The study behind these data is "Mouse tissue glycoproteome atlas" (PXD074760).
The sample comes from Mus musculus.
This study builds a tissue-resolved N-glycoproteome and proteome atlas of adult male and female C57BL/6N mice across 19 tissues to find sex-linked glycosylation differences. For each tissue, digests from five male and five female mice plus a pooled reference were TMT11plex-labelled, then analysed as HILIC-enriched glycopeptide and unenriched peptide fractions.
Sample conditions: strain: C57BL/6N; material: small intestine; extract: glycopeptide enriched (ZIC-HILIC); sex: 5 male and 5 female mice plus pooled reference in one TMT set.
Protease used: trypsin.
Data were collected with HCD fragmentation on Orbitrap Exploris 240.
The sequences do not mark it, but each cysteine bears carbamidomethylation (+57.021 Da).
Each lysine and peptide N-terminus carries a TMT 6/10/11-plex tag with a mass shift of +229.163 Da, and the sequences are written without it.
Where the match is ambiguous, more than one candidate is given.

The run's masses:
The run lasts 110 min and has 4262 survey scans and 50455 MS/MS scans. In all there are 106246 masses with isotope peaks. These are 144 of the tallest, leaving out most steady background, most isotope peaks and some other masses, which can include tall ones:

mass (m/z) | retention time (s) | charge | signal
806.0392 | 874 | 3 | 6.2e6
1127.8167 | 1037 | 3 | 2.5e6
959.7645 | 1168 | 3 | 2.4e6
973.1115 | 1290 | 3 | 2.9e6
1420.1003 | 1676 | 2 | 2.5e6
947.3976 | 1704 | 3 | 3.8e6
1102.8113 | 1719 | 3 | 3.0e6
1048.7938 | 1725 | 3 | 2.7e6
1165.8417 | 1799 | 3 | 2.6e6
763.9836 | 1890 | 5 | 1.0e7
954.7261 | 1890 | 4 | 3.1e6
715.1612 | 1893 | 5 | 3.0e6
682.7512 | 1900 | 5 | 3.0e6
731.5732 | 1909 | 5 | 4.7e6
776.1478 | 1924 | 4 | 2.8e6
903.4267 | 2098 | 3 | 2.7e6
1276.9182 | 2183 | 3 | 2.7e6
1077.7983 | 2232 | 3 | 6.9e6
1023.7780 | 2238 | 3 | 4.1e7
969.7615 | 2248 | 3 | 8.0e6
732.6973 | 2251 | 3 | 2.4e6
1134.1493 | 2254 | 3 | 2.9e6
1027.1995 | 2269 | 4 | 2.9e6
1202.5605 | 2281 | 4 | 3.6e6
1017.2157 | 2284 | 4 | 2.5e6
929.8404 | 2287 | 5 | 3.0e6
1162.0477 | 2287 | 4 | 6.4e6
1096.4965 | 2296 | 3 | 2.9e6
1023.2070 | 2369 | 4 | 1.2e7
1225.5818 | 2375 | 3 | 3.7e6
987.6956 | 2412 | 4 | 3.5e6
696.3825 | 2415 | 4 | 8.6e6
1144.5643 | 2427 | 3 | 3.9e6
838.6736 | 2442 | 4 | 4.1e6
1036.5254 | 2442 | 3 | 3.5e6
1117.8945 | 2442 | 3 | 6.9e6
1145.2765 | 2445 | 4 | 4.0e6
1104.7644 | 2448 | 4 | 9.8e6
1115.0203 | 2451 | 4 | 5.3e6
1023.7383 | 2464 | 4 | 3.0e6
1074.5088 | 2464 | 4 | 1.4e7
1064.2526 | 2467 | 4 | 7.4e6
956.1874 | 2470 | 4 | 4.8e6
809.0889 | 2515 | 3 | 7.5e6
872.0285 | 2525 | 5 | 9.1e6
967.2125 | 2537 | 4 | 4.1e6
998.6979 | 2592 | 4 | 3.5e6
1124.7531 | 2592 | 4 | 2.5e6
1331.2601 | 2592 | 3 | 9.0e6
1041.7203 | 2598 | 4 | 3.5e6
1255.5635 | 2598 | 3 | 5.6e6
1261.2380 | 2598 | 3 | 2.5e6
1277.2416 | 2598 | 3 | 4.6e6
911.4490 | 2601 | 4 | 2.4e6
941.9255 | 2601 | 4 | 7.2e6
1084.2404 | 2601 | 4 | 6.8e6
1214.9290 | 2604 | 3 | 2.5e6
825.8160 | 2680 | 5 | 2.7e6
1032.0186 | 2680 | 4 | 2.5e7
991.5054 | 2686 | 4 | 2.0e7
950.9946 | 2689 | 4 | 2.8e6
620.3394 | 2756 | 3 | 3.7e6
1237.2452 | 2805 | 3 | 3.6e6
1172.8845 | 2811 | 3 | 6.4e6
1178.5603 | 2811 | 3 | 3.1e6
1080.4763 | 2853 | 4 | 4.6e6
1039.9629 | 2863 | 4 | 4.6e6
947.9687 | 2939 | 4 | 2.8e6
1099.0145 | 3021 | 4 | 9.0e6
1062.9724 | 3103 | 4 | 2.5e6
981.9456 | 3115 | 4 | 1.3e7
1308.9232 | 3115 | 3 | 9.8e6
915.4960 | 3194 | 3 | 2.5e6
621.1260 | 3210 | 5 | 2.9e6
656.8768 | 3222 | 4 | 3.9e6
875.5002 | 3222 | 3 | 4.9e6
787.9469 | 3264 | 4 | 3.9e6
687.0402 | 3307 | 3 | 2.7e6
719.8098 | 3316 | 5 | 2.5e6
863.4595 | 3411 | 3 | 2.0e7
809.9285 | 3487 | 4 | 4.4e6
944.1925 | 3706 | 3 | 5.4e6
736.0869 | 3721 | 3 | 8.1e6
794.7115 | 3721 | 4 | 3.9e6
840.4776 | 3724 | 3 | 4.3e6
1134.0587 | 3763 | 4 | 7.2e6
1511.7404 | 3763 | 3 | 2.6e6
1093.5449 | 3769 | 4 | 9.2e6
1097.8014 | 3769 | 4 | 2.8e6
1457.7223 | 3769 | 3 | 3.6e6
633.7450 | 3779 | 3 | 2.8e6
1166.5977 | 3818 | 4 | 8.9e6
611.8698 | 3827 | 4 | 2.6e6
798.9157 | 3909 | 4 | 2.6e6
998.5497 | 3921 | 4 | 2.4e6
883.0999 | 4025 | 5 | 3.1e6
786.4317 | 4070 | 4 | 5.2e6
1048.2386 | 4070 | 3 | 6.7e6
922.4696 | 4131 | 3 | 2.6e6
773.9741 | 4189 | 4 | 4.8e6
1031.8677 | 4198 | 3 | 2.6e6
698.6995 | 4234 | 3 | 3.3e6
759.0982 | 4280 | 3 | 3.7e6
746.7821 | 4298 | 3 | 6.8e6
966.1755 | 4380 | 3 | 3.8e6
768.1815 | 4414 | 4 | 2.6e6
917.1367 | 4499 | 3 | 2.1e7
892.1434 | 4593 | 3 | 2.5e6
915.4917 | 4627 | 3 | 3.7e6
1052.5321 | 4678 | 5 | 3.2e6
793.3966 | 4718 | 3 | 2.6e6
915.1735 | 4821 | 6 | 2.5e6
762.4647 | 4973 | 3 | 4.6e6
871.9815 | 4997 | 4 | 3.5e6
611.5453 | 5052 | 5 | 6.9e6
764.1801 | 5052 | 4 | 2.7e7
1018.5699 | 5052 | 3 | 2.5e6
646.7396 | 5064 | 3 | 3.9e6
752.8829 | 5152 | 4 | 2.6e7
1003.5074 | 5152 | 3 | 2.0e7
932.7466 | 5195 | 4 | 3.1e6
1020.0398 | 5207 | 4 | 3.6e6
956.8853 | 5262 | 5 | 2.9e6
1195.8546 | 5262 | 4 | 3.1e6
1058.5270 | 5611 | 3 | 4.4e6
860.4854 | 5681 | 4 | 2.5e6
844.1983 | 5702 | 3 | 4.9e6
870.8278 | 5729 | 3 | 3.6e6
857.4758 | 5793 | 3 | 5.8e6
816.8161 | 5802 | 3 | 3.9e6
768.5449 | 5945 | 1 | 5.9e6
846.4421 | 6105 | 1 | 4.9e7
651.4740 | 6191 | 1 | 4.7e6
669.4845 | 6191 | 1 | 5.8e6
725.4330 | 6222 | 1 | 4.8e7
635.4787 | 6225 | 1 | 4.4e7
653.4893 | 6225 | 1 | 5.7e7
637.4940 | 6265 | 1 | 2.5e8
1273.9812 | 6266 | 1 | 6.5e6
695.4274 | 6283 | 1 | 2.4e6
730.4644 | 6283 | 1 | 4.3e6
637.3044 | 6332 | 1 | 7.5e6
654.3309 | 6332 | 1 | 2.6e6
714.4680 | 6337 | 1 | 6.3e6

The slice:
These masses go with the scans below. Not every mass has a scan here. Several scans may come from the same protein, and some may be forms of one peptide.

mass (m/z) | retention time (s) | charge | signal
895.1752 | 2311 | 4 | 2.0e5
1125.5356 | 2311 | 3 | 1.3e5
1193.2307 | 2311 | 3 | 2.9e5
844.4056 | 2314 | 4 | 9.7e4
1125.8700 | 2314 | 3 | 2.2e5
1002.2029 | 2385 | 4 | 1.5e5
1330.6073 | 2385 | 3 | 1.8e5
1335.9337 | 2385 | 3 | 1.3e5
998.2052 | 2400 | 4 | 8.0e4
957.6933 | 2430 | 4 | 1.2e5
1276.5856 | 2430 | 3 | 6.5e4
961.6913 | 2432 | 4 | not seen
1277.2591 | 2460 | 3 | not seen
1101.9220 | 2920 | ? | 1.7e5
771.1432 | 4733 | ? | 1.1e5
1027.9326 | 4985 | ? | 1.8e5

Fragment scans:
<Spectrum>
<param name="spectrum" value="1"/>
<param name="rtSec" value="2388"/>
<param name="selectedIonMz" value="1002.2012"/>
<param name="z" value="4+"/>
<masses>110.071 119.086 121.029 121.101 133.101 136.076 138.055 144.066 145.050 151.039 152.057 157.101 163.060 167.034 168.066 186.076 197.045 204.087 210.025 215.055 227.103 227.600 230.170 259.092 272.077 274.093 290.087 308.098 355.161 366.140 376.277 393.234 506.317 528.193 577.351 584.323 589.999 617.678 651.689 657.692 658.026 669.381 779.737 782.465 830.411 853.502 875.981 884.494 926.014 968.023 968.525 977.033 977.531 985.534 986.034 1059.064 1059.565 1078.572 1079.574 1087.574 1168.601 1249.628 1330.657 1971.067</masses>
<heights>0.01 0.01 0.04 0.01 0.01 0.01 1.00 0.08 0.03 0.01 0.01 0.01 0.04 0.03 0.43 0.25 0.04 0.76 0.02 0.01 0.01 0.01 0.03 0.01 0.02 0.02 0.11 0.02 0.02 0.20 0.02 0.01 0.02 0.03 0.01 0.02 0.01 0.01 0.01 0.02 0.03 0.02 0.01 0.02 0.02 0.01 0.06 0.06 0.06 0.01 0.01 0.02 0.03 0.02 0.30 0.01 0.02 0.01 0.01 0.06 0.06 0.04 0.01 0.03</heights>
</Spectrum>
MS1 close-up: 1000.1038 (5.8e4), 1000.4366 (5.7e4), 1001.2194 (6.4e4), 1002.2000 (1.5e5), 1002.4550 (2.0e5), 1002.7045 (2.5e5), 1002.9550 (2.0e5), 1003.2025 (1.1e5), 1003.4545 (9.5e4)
Candidate: YLYLASN[Glycan:HexNAc4Hex6Fuc1NeuGc1]HSNK
ID confidence: 90%
From: Amine oxidase [copper-containing] 3 (Aoc3, O70423)
Identified fragments:
376.277,y1
577.351,y3
393.234,b1
506.317,b2
669.381,b3
782.465,b4
853.502,b5
138.055,oxonium HexNAc fragment
144.066,oxonium HexNAc fragment
168.066,oxonium HexNAc-2H2O
186.076,oxonium HexNAc-H2O
204.087,oxonium HexNAc
290.087,oxonium NeuGc-H2O
308.098,oxonium NeuGc
366.140,oxonium HexHexNAc
528.193,oxonium Hex2HexNAc
589.999,Y0 3+
657.692,Y1 3+
884.494,Y0 2+
986.034,Y1 2+
1059.064,Y1+Fuc 2+
1087.574,Y2 2+
1168.601,Y3 2+
1249.628,Y4 2+
1330.657,Y5 2+
1971.067,Y1
110.071,imm H
136.076,imm Y
230.170,intact tag
658.026,Y1 3+ iso1
1059.565,Y1+Fuc 2+ iso1

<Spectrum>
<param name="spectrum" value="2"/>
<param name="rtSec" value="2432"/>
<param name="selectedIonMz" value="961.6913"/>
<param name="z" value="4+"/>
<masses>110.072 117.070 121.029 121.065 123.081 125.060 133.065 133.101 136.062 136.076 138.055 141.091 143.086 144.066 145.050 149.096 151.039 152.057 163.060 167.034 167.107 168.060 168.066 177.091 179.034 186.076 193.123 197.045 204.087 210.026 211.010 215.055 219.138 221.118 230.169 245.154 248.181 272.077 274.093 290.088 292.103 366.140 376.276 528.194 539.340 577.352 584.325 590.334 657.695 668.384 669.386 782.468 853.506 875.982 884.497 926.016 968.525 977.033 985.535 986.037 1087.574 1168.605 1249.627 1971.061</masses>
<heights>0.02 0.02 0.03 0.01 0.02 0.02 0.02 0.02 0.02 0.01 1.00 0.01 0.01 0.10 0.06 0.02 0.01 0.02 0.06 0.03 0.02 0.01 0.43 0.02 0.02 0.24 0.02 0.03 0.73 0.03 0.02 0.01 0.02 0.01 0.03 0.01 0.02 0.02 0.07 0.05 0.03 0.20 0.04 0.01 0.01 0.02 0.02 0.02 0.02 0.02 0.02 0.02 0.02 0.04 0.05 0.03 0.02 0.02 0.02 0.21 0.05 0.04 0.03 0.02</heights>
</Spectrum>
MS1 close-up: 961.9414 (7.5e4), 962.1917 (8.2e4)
Candidate: YLYLASNHSNK with an N-glycan of about 2076 Da, composition not settled
ID confidence: 90%
From: Amine oxidase [copper-containing] 3 (Aoc3, O70423)
Identified fragments:
376.276,y1
577.352,y3
669.386,b3
782.468,b4
853.506,b5
138.055,oxonium HexNAc fragment
144.066,oxonium HexNAc fragment
168.066,oxonium HexNAc-2H2O
186.076,oxonium HexNAc-H2O
204.087,oxonium HexNAc
274.093,oxonium NeuAc-H2O
292.103,oxonium NeuAc
366.140,oxonium HexHexNAc
528.194,oxonium Hex2HexNAc
657.695,Y1 3+
884.497,Y0 2+
986.037,Y1 2+
1087.574,Y2 2+
1168.605,Y3 2+
1249.627,Y4 2+
1971.061,Y1
110.072,imm H
136.076,imm Y
230.169,intact tag

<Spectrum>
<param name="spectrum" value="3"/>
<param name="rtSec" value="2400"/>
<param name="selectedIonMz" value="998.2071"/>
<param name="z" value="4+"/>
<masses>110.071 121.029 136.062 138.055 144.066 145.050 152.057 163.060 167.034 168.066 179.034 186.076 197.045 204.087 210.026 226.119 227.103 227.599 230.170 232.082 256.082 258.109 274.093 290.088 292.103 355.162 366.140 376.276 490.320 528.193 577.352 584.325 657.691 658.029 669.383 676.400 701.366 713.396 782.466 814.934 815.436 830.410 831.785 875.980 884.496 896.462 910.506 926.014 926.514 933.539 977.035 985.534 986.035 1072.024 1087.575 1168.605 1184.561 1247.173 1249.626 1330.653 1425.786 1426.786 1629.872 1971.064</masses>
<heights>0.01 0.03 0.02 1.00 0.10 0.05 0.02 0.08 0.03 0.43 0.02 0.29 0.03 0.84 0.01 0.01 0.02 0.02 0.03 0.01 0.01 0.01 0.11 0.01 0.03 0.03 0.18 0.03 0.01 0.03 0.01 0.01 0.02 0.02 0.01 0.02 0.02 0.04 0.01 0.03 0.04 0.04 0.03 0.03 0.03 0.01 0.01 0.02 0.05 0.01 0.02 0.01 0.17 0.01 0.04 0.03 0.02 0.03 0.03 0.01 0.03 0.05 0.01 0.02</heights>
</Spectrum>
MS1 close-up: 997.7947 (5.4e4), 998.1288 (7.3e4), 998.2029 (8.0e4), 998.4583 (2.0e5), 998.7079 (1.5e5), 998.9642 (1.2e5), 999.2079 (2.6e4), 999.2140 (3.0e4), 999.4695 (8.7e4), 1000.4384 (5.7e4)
Candidate: YLYLASNHSNK with an N-glycan of about 2222 Da, composition not settled
ID confidence: 90%
From: Amine oxidase [copper-containing] 3 (Aoc3, O70423)
Identified fragments:
376.276,y1
490.320,y2
577.352,y3
669.383,b3
782.466,b4
138.055,oxonium HexNAc fragment
144.066,oxonium HexNAc fragment
168.066,oxonium HexNAc-2H2O
186.076,oxonium HexNAc-H2O
204.087,oxonium HexNAc
274.093,oxonium NeuAc-H2O
292.103,oxonium NeuAc
366.140,oxonium HexHexNAc
528.193,oxonium Hex2HexNAc
657.691,Y1 3+
884.496,Y0 2+
986.035,Y1 2+
1087.575,Y2 2+
1168.605,Y3 2+
1249.626,Y4 2+
1330.653,Y5 2+
1971.064,Y1
110.071,imm H
230.170,intact tag
658.029,Y1 3+ iso1

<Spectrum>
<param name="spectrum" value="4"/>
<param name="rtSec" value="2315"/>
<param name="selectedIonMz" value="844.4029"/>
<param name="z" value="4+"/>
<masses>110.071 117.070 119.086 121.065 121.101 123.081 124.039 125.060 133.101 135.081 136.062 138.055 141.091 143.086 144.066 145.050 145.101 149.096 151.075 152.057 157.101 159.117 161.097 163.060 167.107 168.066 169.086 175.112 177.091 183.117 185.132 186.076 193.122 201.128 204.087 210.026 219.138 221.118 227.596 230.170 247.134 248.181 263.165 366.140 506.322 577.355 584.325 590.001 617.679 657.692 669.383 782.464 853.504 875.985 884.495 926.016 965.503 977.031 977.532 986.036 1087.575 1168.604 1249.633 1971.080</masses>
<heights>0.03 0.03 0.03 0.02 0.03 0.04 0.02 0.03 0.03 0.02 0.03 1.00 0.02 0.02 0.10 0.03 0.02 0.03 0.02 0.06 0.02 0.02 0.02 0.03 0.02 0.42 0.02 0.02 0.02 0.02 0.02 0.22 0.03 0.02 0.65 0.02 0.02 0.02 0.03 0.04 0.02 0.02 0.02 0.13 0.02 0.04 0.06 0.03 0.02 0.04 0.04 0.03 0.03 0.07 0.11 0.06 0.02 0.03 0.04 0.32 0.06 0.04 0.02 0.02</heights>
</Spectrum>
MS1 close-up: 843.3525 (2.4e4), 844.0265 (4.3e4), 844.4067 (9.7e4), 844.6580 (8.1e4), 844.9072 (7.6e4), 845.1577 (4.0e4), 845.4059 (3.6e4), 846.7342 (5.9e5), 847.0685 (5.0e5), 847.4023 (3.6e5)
Candidate: YLYLASNHSNK, glycosylated (about 1607 Da of glycan, composition uncertain)
ID confidence: 90%
From: Amine oxidase [copper-containing] 3 (Aoc3, O70423)
Identified fragments:
577.355,y3
506.322,b2
669.383,b3
782.464,b4
853.504,b5
138.055,oxonium HexNAc fragment
144.066,oxonium HexNAc fragment
168.066,oxonium HexNAc-2H2O
186.076,oxonium HexNAc-H2O
204.087,oxonium HexNAc
366.140,oxonium HexHexNAc
590.001,Y0 3+
657.692,Y1 3+
884.495,Y0 2+
986.036,Y1 2+
1087.575,Y2 2+
1168.604,Y3 2+
1249.633,Y4 2+
1971.080,Y1
110.071,imm H
230.170,intact tag

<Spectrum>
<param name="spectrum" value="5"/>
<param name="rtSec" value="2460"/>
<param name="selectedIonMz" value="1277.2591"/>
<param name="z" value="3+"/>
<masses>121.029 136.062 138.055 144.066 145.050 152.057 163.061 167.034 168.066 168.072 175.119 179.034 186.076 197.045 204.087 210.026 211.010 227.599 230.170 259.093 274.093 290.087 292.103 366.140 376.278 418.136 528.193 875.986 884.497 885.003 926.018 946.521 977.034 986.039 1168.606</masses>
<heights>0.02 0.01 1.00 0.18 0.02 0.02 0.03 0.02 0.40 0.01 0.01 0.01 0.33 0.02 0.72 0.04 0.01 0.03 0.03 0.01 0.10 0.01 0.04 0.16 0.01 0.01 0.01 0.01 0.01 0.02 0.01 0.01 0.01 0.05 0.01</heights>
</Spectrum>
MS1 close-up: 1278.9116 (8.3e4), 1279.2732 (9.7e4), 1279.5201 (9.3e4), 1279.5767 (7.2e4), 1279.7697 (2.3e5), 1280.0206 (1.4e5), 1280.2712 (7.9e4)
Candidate: not identified

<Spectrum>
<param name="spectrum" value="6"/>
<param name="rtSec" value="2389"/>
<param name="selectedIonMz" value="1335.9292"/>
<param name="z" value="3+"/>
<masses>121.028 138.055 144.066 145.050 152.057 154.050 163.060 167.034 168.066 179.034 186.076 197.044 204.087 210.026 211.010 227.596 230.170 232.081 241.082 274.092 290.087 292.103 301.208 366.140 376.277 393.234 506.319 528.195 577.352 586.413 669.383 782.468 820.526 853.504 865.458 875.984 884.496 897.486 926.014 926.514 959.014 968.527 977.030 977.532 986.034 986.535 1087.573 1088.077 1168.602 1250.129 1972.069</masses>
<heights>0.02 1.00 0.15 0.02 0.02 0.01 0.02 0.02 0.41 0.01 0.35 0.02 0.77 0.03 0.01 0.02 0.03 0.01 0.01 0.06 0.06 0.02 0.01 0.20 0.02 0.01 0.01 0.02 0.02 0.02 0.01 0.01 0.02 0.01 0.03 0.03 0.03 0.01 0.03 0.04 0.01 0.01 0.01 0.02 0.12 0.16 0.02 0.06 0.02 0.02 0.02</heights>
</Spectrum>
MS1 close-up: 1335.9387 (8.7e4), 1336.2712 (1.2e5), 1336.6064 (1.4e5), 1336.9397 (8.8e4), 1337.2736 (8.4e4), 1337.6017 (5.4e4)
Candidate: YLYLASN[Glycan:HexNAc4Hex7NeuAc1]HSNK
ID confidence: 90%
From: Amine oxidase [copper-containing] 3 (Aoc3, O70423)
Identified fragments:
376.277,y1
577.352,y3
393.234,b1
506.319,b2
669.383,b3
782.468,b4
853.504,b5
138.055,oxonium HexNAc fragment
144.066,oxonium HexNAc fragment
168.066,oxonium HexNAc-2H2O
186.076,oxonium HexNAc-H2O
204.087,oxonium HexNAc
274.092,oxonium NeuAc-H2O
292.103,oxonium NeuAc
366.140,oxonium HexHexNAc
528.195,oxonium Hex2HexNAc
884.496,Y0 2+
986.034,Y1 2+
1087.573,Y2 2+
1168.602,Y3 2+
230.170,intact tag
986.535,Y1 2+ iso1

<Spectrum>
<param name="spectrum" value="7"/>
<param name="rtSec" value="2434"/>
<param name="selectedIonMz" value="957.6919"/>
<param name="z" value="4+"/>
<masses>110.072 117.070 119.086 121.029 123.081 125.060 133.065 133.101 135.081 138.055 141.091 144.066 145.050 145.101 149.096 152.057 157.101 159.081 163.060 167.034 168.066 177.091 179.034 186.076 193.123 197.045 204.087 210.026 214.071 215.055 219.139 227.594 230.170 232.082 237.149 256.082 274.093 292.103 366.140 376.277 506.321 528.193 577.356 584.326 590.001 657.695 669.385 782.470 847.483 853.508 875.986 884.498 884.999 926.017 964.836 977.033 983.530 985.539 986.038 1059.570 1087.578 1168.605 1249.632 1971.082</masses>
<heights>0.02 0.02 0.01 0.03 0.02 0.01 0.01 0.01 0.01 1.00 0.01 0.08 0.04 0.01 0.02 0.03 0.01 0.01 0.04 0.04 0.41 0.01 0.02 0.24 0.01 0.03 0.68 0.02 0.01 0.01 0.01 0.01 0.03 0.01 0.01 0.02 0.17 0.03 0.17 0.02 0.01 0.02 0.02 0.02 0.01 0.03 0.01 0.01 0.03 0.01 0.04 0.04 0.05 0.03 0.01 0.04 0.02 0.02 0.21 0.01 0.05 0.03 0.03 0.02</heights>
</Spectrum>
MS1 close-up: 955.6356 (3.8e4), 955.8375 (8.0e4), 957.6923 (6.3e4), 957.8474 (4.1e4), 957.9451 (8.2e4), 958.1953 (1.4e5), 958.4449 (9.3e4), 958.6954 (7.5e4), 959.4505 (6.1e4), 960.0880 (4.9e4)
Candidate: YLYLASNHSNK with an N-glycan of about 2060 Da, composition not settled
ID confidence: 90%
From: Amine oxidase [copper-containing] 3 (Aoc3, O70423)
Identified fragments:
376.277,y1
577.356,y3
506.321,b2
669.385,b3
782.470,b4
853.508,b5
237.149,y2-NH3 2+
138.055,oxonium HexNAc fragment
144.066,oxonium HexNAc fragment
168.066,oxonium HexNAc-2H2O
186.076,oxonium HexNAc-H2O
204.087,oxonium HexNAc
274.093,oxonium NeuAc-H2O
292.103,oxonium NeuAc
366.140,oxonium HexHexNAc
528.193,oxonium Hex2HexNAc
590.001,Y0 3+
657.695,Y1 3+
884.498,Y0 2+
986.038,Y1 2+
1087.578,Y2 2+
1168.605,Y3 2+
1249.632,Y4 2+
1971.082,Y1
110.072,imm H
230.170,intact tag
884.999,Y0 2+ iso1

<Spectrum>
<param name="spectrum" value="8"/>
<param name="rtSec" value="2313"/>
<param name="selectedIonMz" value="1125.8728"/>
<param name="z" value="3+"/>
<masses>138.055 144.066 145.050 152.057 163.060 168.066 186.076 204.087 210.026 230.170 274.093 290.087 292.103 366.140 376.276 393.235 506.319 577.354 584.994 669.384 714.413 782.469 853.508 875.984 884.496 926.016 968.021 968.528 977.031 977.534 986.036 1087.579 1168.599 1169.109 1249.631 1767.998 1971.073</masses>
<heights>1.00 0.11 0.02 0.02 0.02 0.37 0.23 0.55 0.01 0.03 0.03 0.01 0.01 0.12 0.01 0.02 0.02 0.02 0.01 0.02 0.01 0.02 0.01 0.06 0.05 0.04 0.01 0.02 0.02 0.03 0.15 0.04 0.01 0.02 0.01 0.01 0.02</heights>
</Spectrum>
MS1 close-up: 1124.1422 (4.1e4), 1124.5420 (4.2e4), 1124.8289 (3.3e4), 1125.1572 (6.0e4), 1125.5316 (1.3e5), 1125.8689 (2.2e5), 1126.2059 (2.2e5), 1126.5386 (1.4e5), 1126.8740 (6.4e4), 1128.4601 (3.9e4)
Candidate: YLYLASNHSNK, glycosylated (about 1607 Da of glycan, composition uncertain), taking the precursor as the M+1 isotope peak
ID confidence: 90%
From: Amine oxidase [copper-containing] 3 (Aoc3, O70423)
Identified fragments:
376.276,y1
577.354,y3
714.413,y4
393.235,b1
506.319,b2
669.384,b3
782.469,b4
853.508,b5
138.055,oxonium HexNAc fragment
144.066,oxonium HexNAc fragment
168.066,oxonium HexNAc-2H2O
186.076,oxonium HexNAc-H2O
204.087,oxonium HexNAc
366.140,oxonium HexHexNAc
884.496,Y0 2+
986.036,Y1 2+
1087.579,Y2 2+
1168.599,Y3 2+
1249.631,Y4 2+
1767.998,Y0
1971.073,Y1
230.170,intact tag
1169.109,Y3 2+ iso1

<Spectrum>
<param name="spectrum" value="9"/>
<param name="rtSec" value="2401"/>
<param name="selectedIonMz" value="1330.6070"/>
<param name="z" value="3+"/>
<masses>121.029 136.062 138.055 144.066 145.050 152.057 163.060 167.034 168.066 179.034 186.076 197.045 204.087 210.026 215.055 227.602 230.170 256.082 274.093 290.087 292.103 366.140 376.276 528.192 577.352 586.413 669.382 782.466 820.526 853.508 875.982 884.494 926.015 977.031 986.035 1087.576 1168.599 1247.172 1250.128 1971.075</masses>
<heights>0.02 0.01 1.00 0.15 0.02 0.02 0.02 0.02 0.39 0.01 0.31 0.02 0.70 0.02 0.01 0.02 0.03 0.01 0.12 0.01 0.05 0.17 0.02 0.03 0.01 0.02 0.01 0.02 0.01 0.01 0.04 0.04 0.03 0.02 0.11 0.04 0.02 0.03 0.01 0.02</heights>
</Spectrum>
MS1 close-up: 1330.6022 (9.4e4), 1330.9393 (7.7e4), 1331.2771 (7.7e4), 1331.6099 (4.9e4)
Candidate: YLYLASNHSNK carrying about 2222 Da of N-glycan of unsettled composition
ID confidence: 90%
From: Amine oxidase [copper-containing] 3 (Aoc3, O70423)
Identified fragments:
376.276,y1
577.352,y3
669.382,b3
782.466,b4
853.508,b5
138.055,oxonium HexNAc fragment
144.066,oxonium HexNAc fragment
168.066,oxonium HexNAc-2H2O
186.076,oxonium HexNAc-H2O
204.087,oxonium HexNAc
274.093,oxonium NeuAc-H2O
292.103,oxonium NeuAc
366.140,oxonium HexHexNAc
528.192,oxonium Hex2HexNAc
884.494,Y0 2+
986.035,Y1 2+
1087.576,Y2 2+
1168.599,Y3 2+
1971.075,Y1
230.170,intact tag

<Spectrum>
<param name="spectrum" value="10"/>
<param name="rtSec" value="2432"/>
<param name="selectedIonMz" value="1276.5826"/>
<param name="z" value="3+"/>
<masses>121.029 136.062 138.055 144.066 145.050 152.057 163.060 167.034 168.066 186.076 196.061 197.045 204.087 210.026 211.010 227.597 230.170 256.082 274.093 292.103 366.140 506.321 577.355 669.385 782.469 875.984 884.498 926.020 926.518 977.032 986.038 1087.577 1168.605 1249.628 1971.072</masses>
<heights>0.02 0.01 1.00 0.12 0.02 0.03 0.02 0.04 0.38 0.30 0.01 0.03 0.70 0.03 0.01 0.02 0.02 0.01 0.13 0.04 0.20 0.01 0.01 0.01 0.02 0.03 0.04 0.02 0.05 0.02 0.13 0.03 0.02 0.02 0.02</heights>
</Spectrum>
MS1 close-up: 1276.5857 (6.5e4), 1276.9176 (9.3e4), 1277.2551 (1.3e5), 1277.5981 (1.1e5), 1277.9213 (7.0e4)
Candidate: YLYLASNHSNK, glycosylated (about 2060 Da of glycan, composition uncertain)
ID confidence: 90%
From: Amine oxidase [copper-containing] 3 (Aoc3, O70423)
Identified fragments:
577.355,y3
506.321,b2
669.385,b3
782.469,b4
138.055,oxonium HexNAc fragment
144.066,oxonium HexNAc fragment
168.066,oxonium HexNAc-2H2O
186.076,oxonium HexNAc-H2O
204.087,oxonium HexNAc
274.093,oxonium NeuAc-H2O
292.103,oxonium NeuAc
366.140,oxonium HexHexNAc
884.498,Y0 2+
986.038,Y1 2+
1087.577,Y2 2+
1168.605,Y3 2+
1249.628,Y4 2+
1971.072,Y1
230.170,intact tag

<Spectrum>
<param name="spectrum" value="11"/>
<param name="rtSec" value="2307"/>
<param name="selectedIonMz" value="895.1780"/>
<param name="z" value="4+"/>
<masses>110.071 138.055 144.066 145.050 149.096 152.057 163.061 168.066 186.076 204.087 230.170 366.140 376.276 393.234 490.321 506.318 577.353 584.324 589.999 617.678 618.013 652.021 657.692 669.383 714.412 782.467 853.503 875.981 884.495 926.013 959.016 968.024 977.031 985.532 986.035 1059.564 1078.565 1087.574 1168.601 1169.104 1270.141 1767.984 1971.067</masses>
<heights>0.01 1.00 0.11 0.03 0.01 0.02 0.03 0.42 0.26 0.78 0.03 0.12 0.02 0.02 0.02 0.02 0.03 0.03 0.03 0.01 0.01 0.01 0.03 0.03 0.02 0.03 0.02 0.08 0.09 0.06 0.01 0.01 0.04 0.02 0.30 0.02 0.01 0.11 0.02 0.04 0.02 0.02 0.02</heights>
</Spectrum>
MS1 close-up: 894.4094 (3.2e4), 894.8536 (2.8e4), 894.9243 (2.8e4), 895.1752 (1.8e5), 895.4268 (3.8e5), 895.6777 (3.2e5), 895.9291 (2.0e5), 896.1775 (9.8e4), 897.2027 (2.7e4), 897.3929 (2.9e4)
Candidate: YLYLASNHSNK plus an N-glycan near 1810 Da; its composition is open
ID confidence: 90%
From: Amine oxidase [copper-containing] 3 (Aoc3, O70423)
Identified fragments:
376.276,y1
490.321,y2
577.353,y3
714.412,y4
393.234,b1
506.318,b2
669.383,b3
782.467,b4
853.503,b5
138.055,oxonium HexNAc fragment
144.066,oxonium HexNAc fragment
168.066,oxonium HexNAc-2H2O
186.076,oxonium HexNAc-H2O
204.087,oxonium HexNAc
366.140,oxonium HexHexNAc
589.999,Y0 3+
657.692,Y1 3+
884.495,Y0 2+
986.035,Y1 2+
1087.574,Y2 2+
1168.601,Y3 2+
1767.984,Y0
1971.067,Y1
110.071,imm H
230.170,intact tag
1169.104,Y3 2+ iso1

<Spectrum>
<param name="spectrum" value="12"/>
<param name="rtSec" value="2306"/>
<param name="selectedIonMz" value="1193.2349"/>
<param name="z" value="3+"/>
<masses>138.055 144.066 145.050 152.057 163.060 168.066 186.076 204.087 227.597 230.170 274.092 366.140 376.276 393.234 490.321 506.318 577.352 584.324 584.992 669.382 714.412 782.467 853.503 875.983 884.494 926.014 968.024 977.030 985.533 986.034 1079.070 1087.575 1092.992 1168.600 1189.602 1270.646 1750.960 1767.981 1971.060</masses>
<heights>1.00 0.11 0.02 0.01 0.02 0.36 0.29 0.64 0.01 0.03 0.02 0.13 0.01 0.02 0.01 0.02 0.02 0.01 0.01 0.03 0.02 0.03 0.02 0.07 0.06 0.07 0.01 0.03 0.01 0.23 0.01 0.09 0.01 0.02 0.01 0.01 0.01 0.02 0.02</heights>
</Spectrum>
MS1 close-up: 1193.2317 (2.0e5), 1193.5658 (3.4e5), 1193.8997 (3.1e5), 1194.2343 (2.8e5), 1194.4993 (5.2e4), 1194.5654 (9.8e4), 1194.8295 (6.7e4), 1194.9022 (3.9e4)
Candidate: YLYLASNHSNK, glycosylated (about 1810 Da of glycan, composition uncertain)
ID confidence: 90%
From: Amine oxidase [copper-containing] 3 (Aoc3, O70423)
Identified fragments:
376.276,y1
490.321,y2
577.352,y3
714.412,y4
393.234,b1
506.318,b2
669.382,b3
782.467,b4
853.503,b5
138.055,oxonium HexNAc fragment
144.066,oxonium HexNAc fragment
168.066,oxonium HexNAc-2H2O
186.076,oxonium HexNAc-H2O
204.087,oxonium HexNAc
366.140,oxonium HexHexNAc
884.494,Y0 2+
986.034,Y1 2+
1087.575,Y2 2+
1168.600,Y3 2+
1767.981,Y0
1971.060,Y1
230.170,intact tag

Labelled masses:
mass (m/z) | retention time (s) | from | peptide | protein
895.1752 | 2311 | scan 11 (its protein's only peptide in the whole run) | YLYLASNHSNK, glycosylated (about 1810 Da of glycan, composition uncertain) | Aoc3 (rests on one peptide)
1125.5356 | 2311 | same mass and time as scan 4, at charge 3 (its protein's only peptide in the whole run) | YLYLASNHSNK with an N-glycan of about 1607 Da, composition not settled | Aoc3 (rests on one peptide)
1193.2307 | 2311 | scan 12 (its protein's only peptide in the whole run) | YLYLASNHSNK with an N-glycan of about 1810 Da, composition not settled | Aoc3 (rests on one peptide)
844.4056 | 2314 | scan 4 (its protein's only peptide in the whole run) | YLYLASNHSNK plus an N-glycan near 1607 Da; its composition is open | Aoc3 (rests on one peptide)
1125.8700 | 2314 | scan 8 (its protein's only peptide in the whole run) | YLYLASNHSNK, glycosylated (about 1607 Da of glycan, composition uncertain), taking the precursor as the M+1 isotope peak | Aoc3 (rests on one peptide)
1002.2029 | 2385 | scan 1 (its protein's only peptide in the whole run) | YLYLASN[Glycan:HexNAc4Hex6Fuc1NeuGc1]HSNK | Aoc3 (rests on one peptide)
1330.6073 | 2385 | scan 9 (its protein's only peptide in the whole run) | YLYLASNHSNK with an N-glycan of about 2222 Da, composition not settled | Aoc3 (rests on one peptide)
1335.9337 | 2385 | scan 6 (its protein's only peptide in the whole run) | YLYLASN[Glycan:HexNAc4Hex7NeuAc1]HSNK | Aoc3 (rests on one peptide)
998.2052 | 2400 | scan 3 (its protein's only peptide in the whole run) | YLYLASNHSNK, glycosylated (about 2222 Da of glycan, composition uncertain) | Aoc3 (rests on one peptide)
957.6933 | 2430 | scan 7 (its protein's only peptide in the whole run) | YLYLASNHSNK carrying about 2060 Da of N-glycan of unsettled composition | Aoc3 (rests on one peptide)
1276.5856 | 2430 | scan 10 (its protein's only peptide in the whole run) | YLYLASNHSNK carrying about 2060 Da of N-glycan of unsettled composition | Aoc3 (rests on one peptide)
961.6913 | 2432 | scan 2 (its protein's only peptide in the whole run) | YLYLASNHSNK plus an N-glycan near 2076 Da; its composition is open | Aoc3 (rests on one peptide)
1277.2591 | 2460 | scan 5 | unlabelled | -
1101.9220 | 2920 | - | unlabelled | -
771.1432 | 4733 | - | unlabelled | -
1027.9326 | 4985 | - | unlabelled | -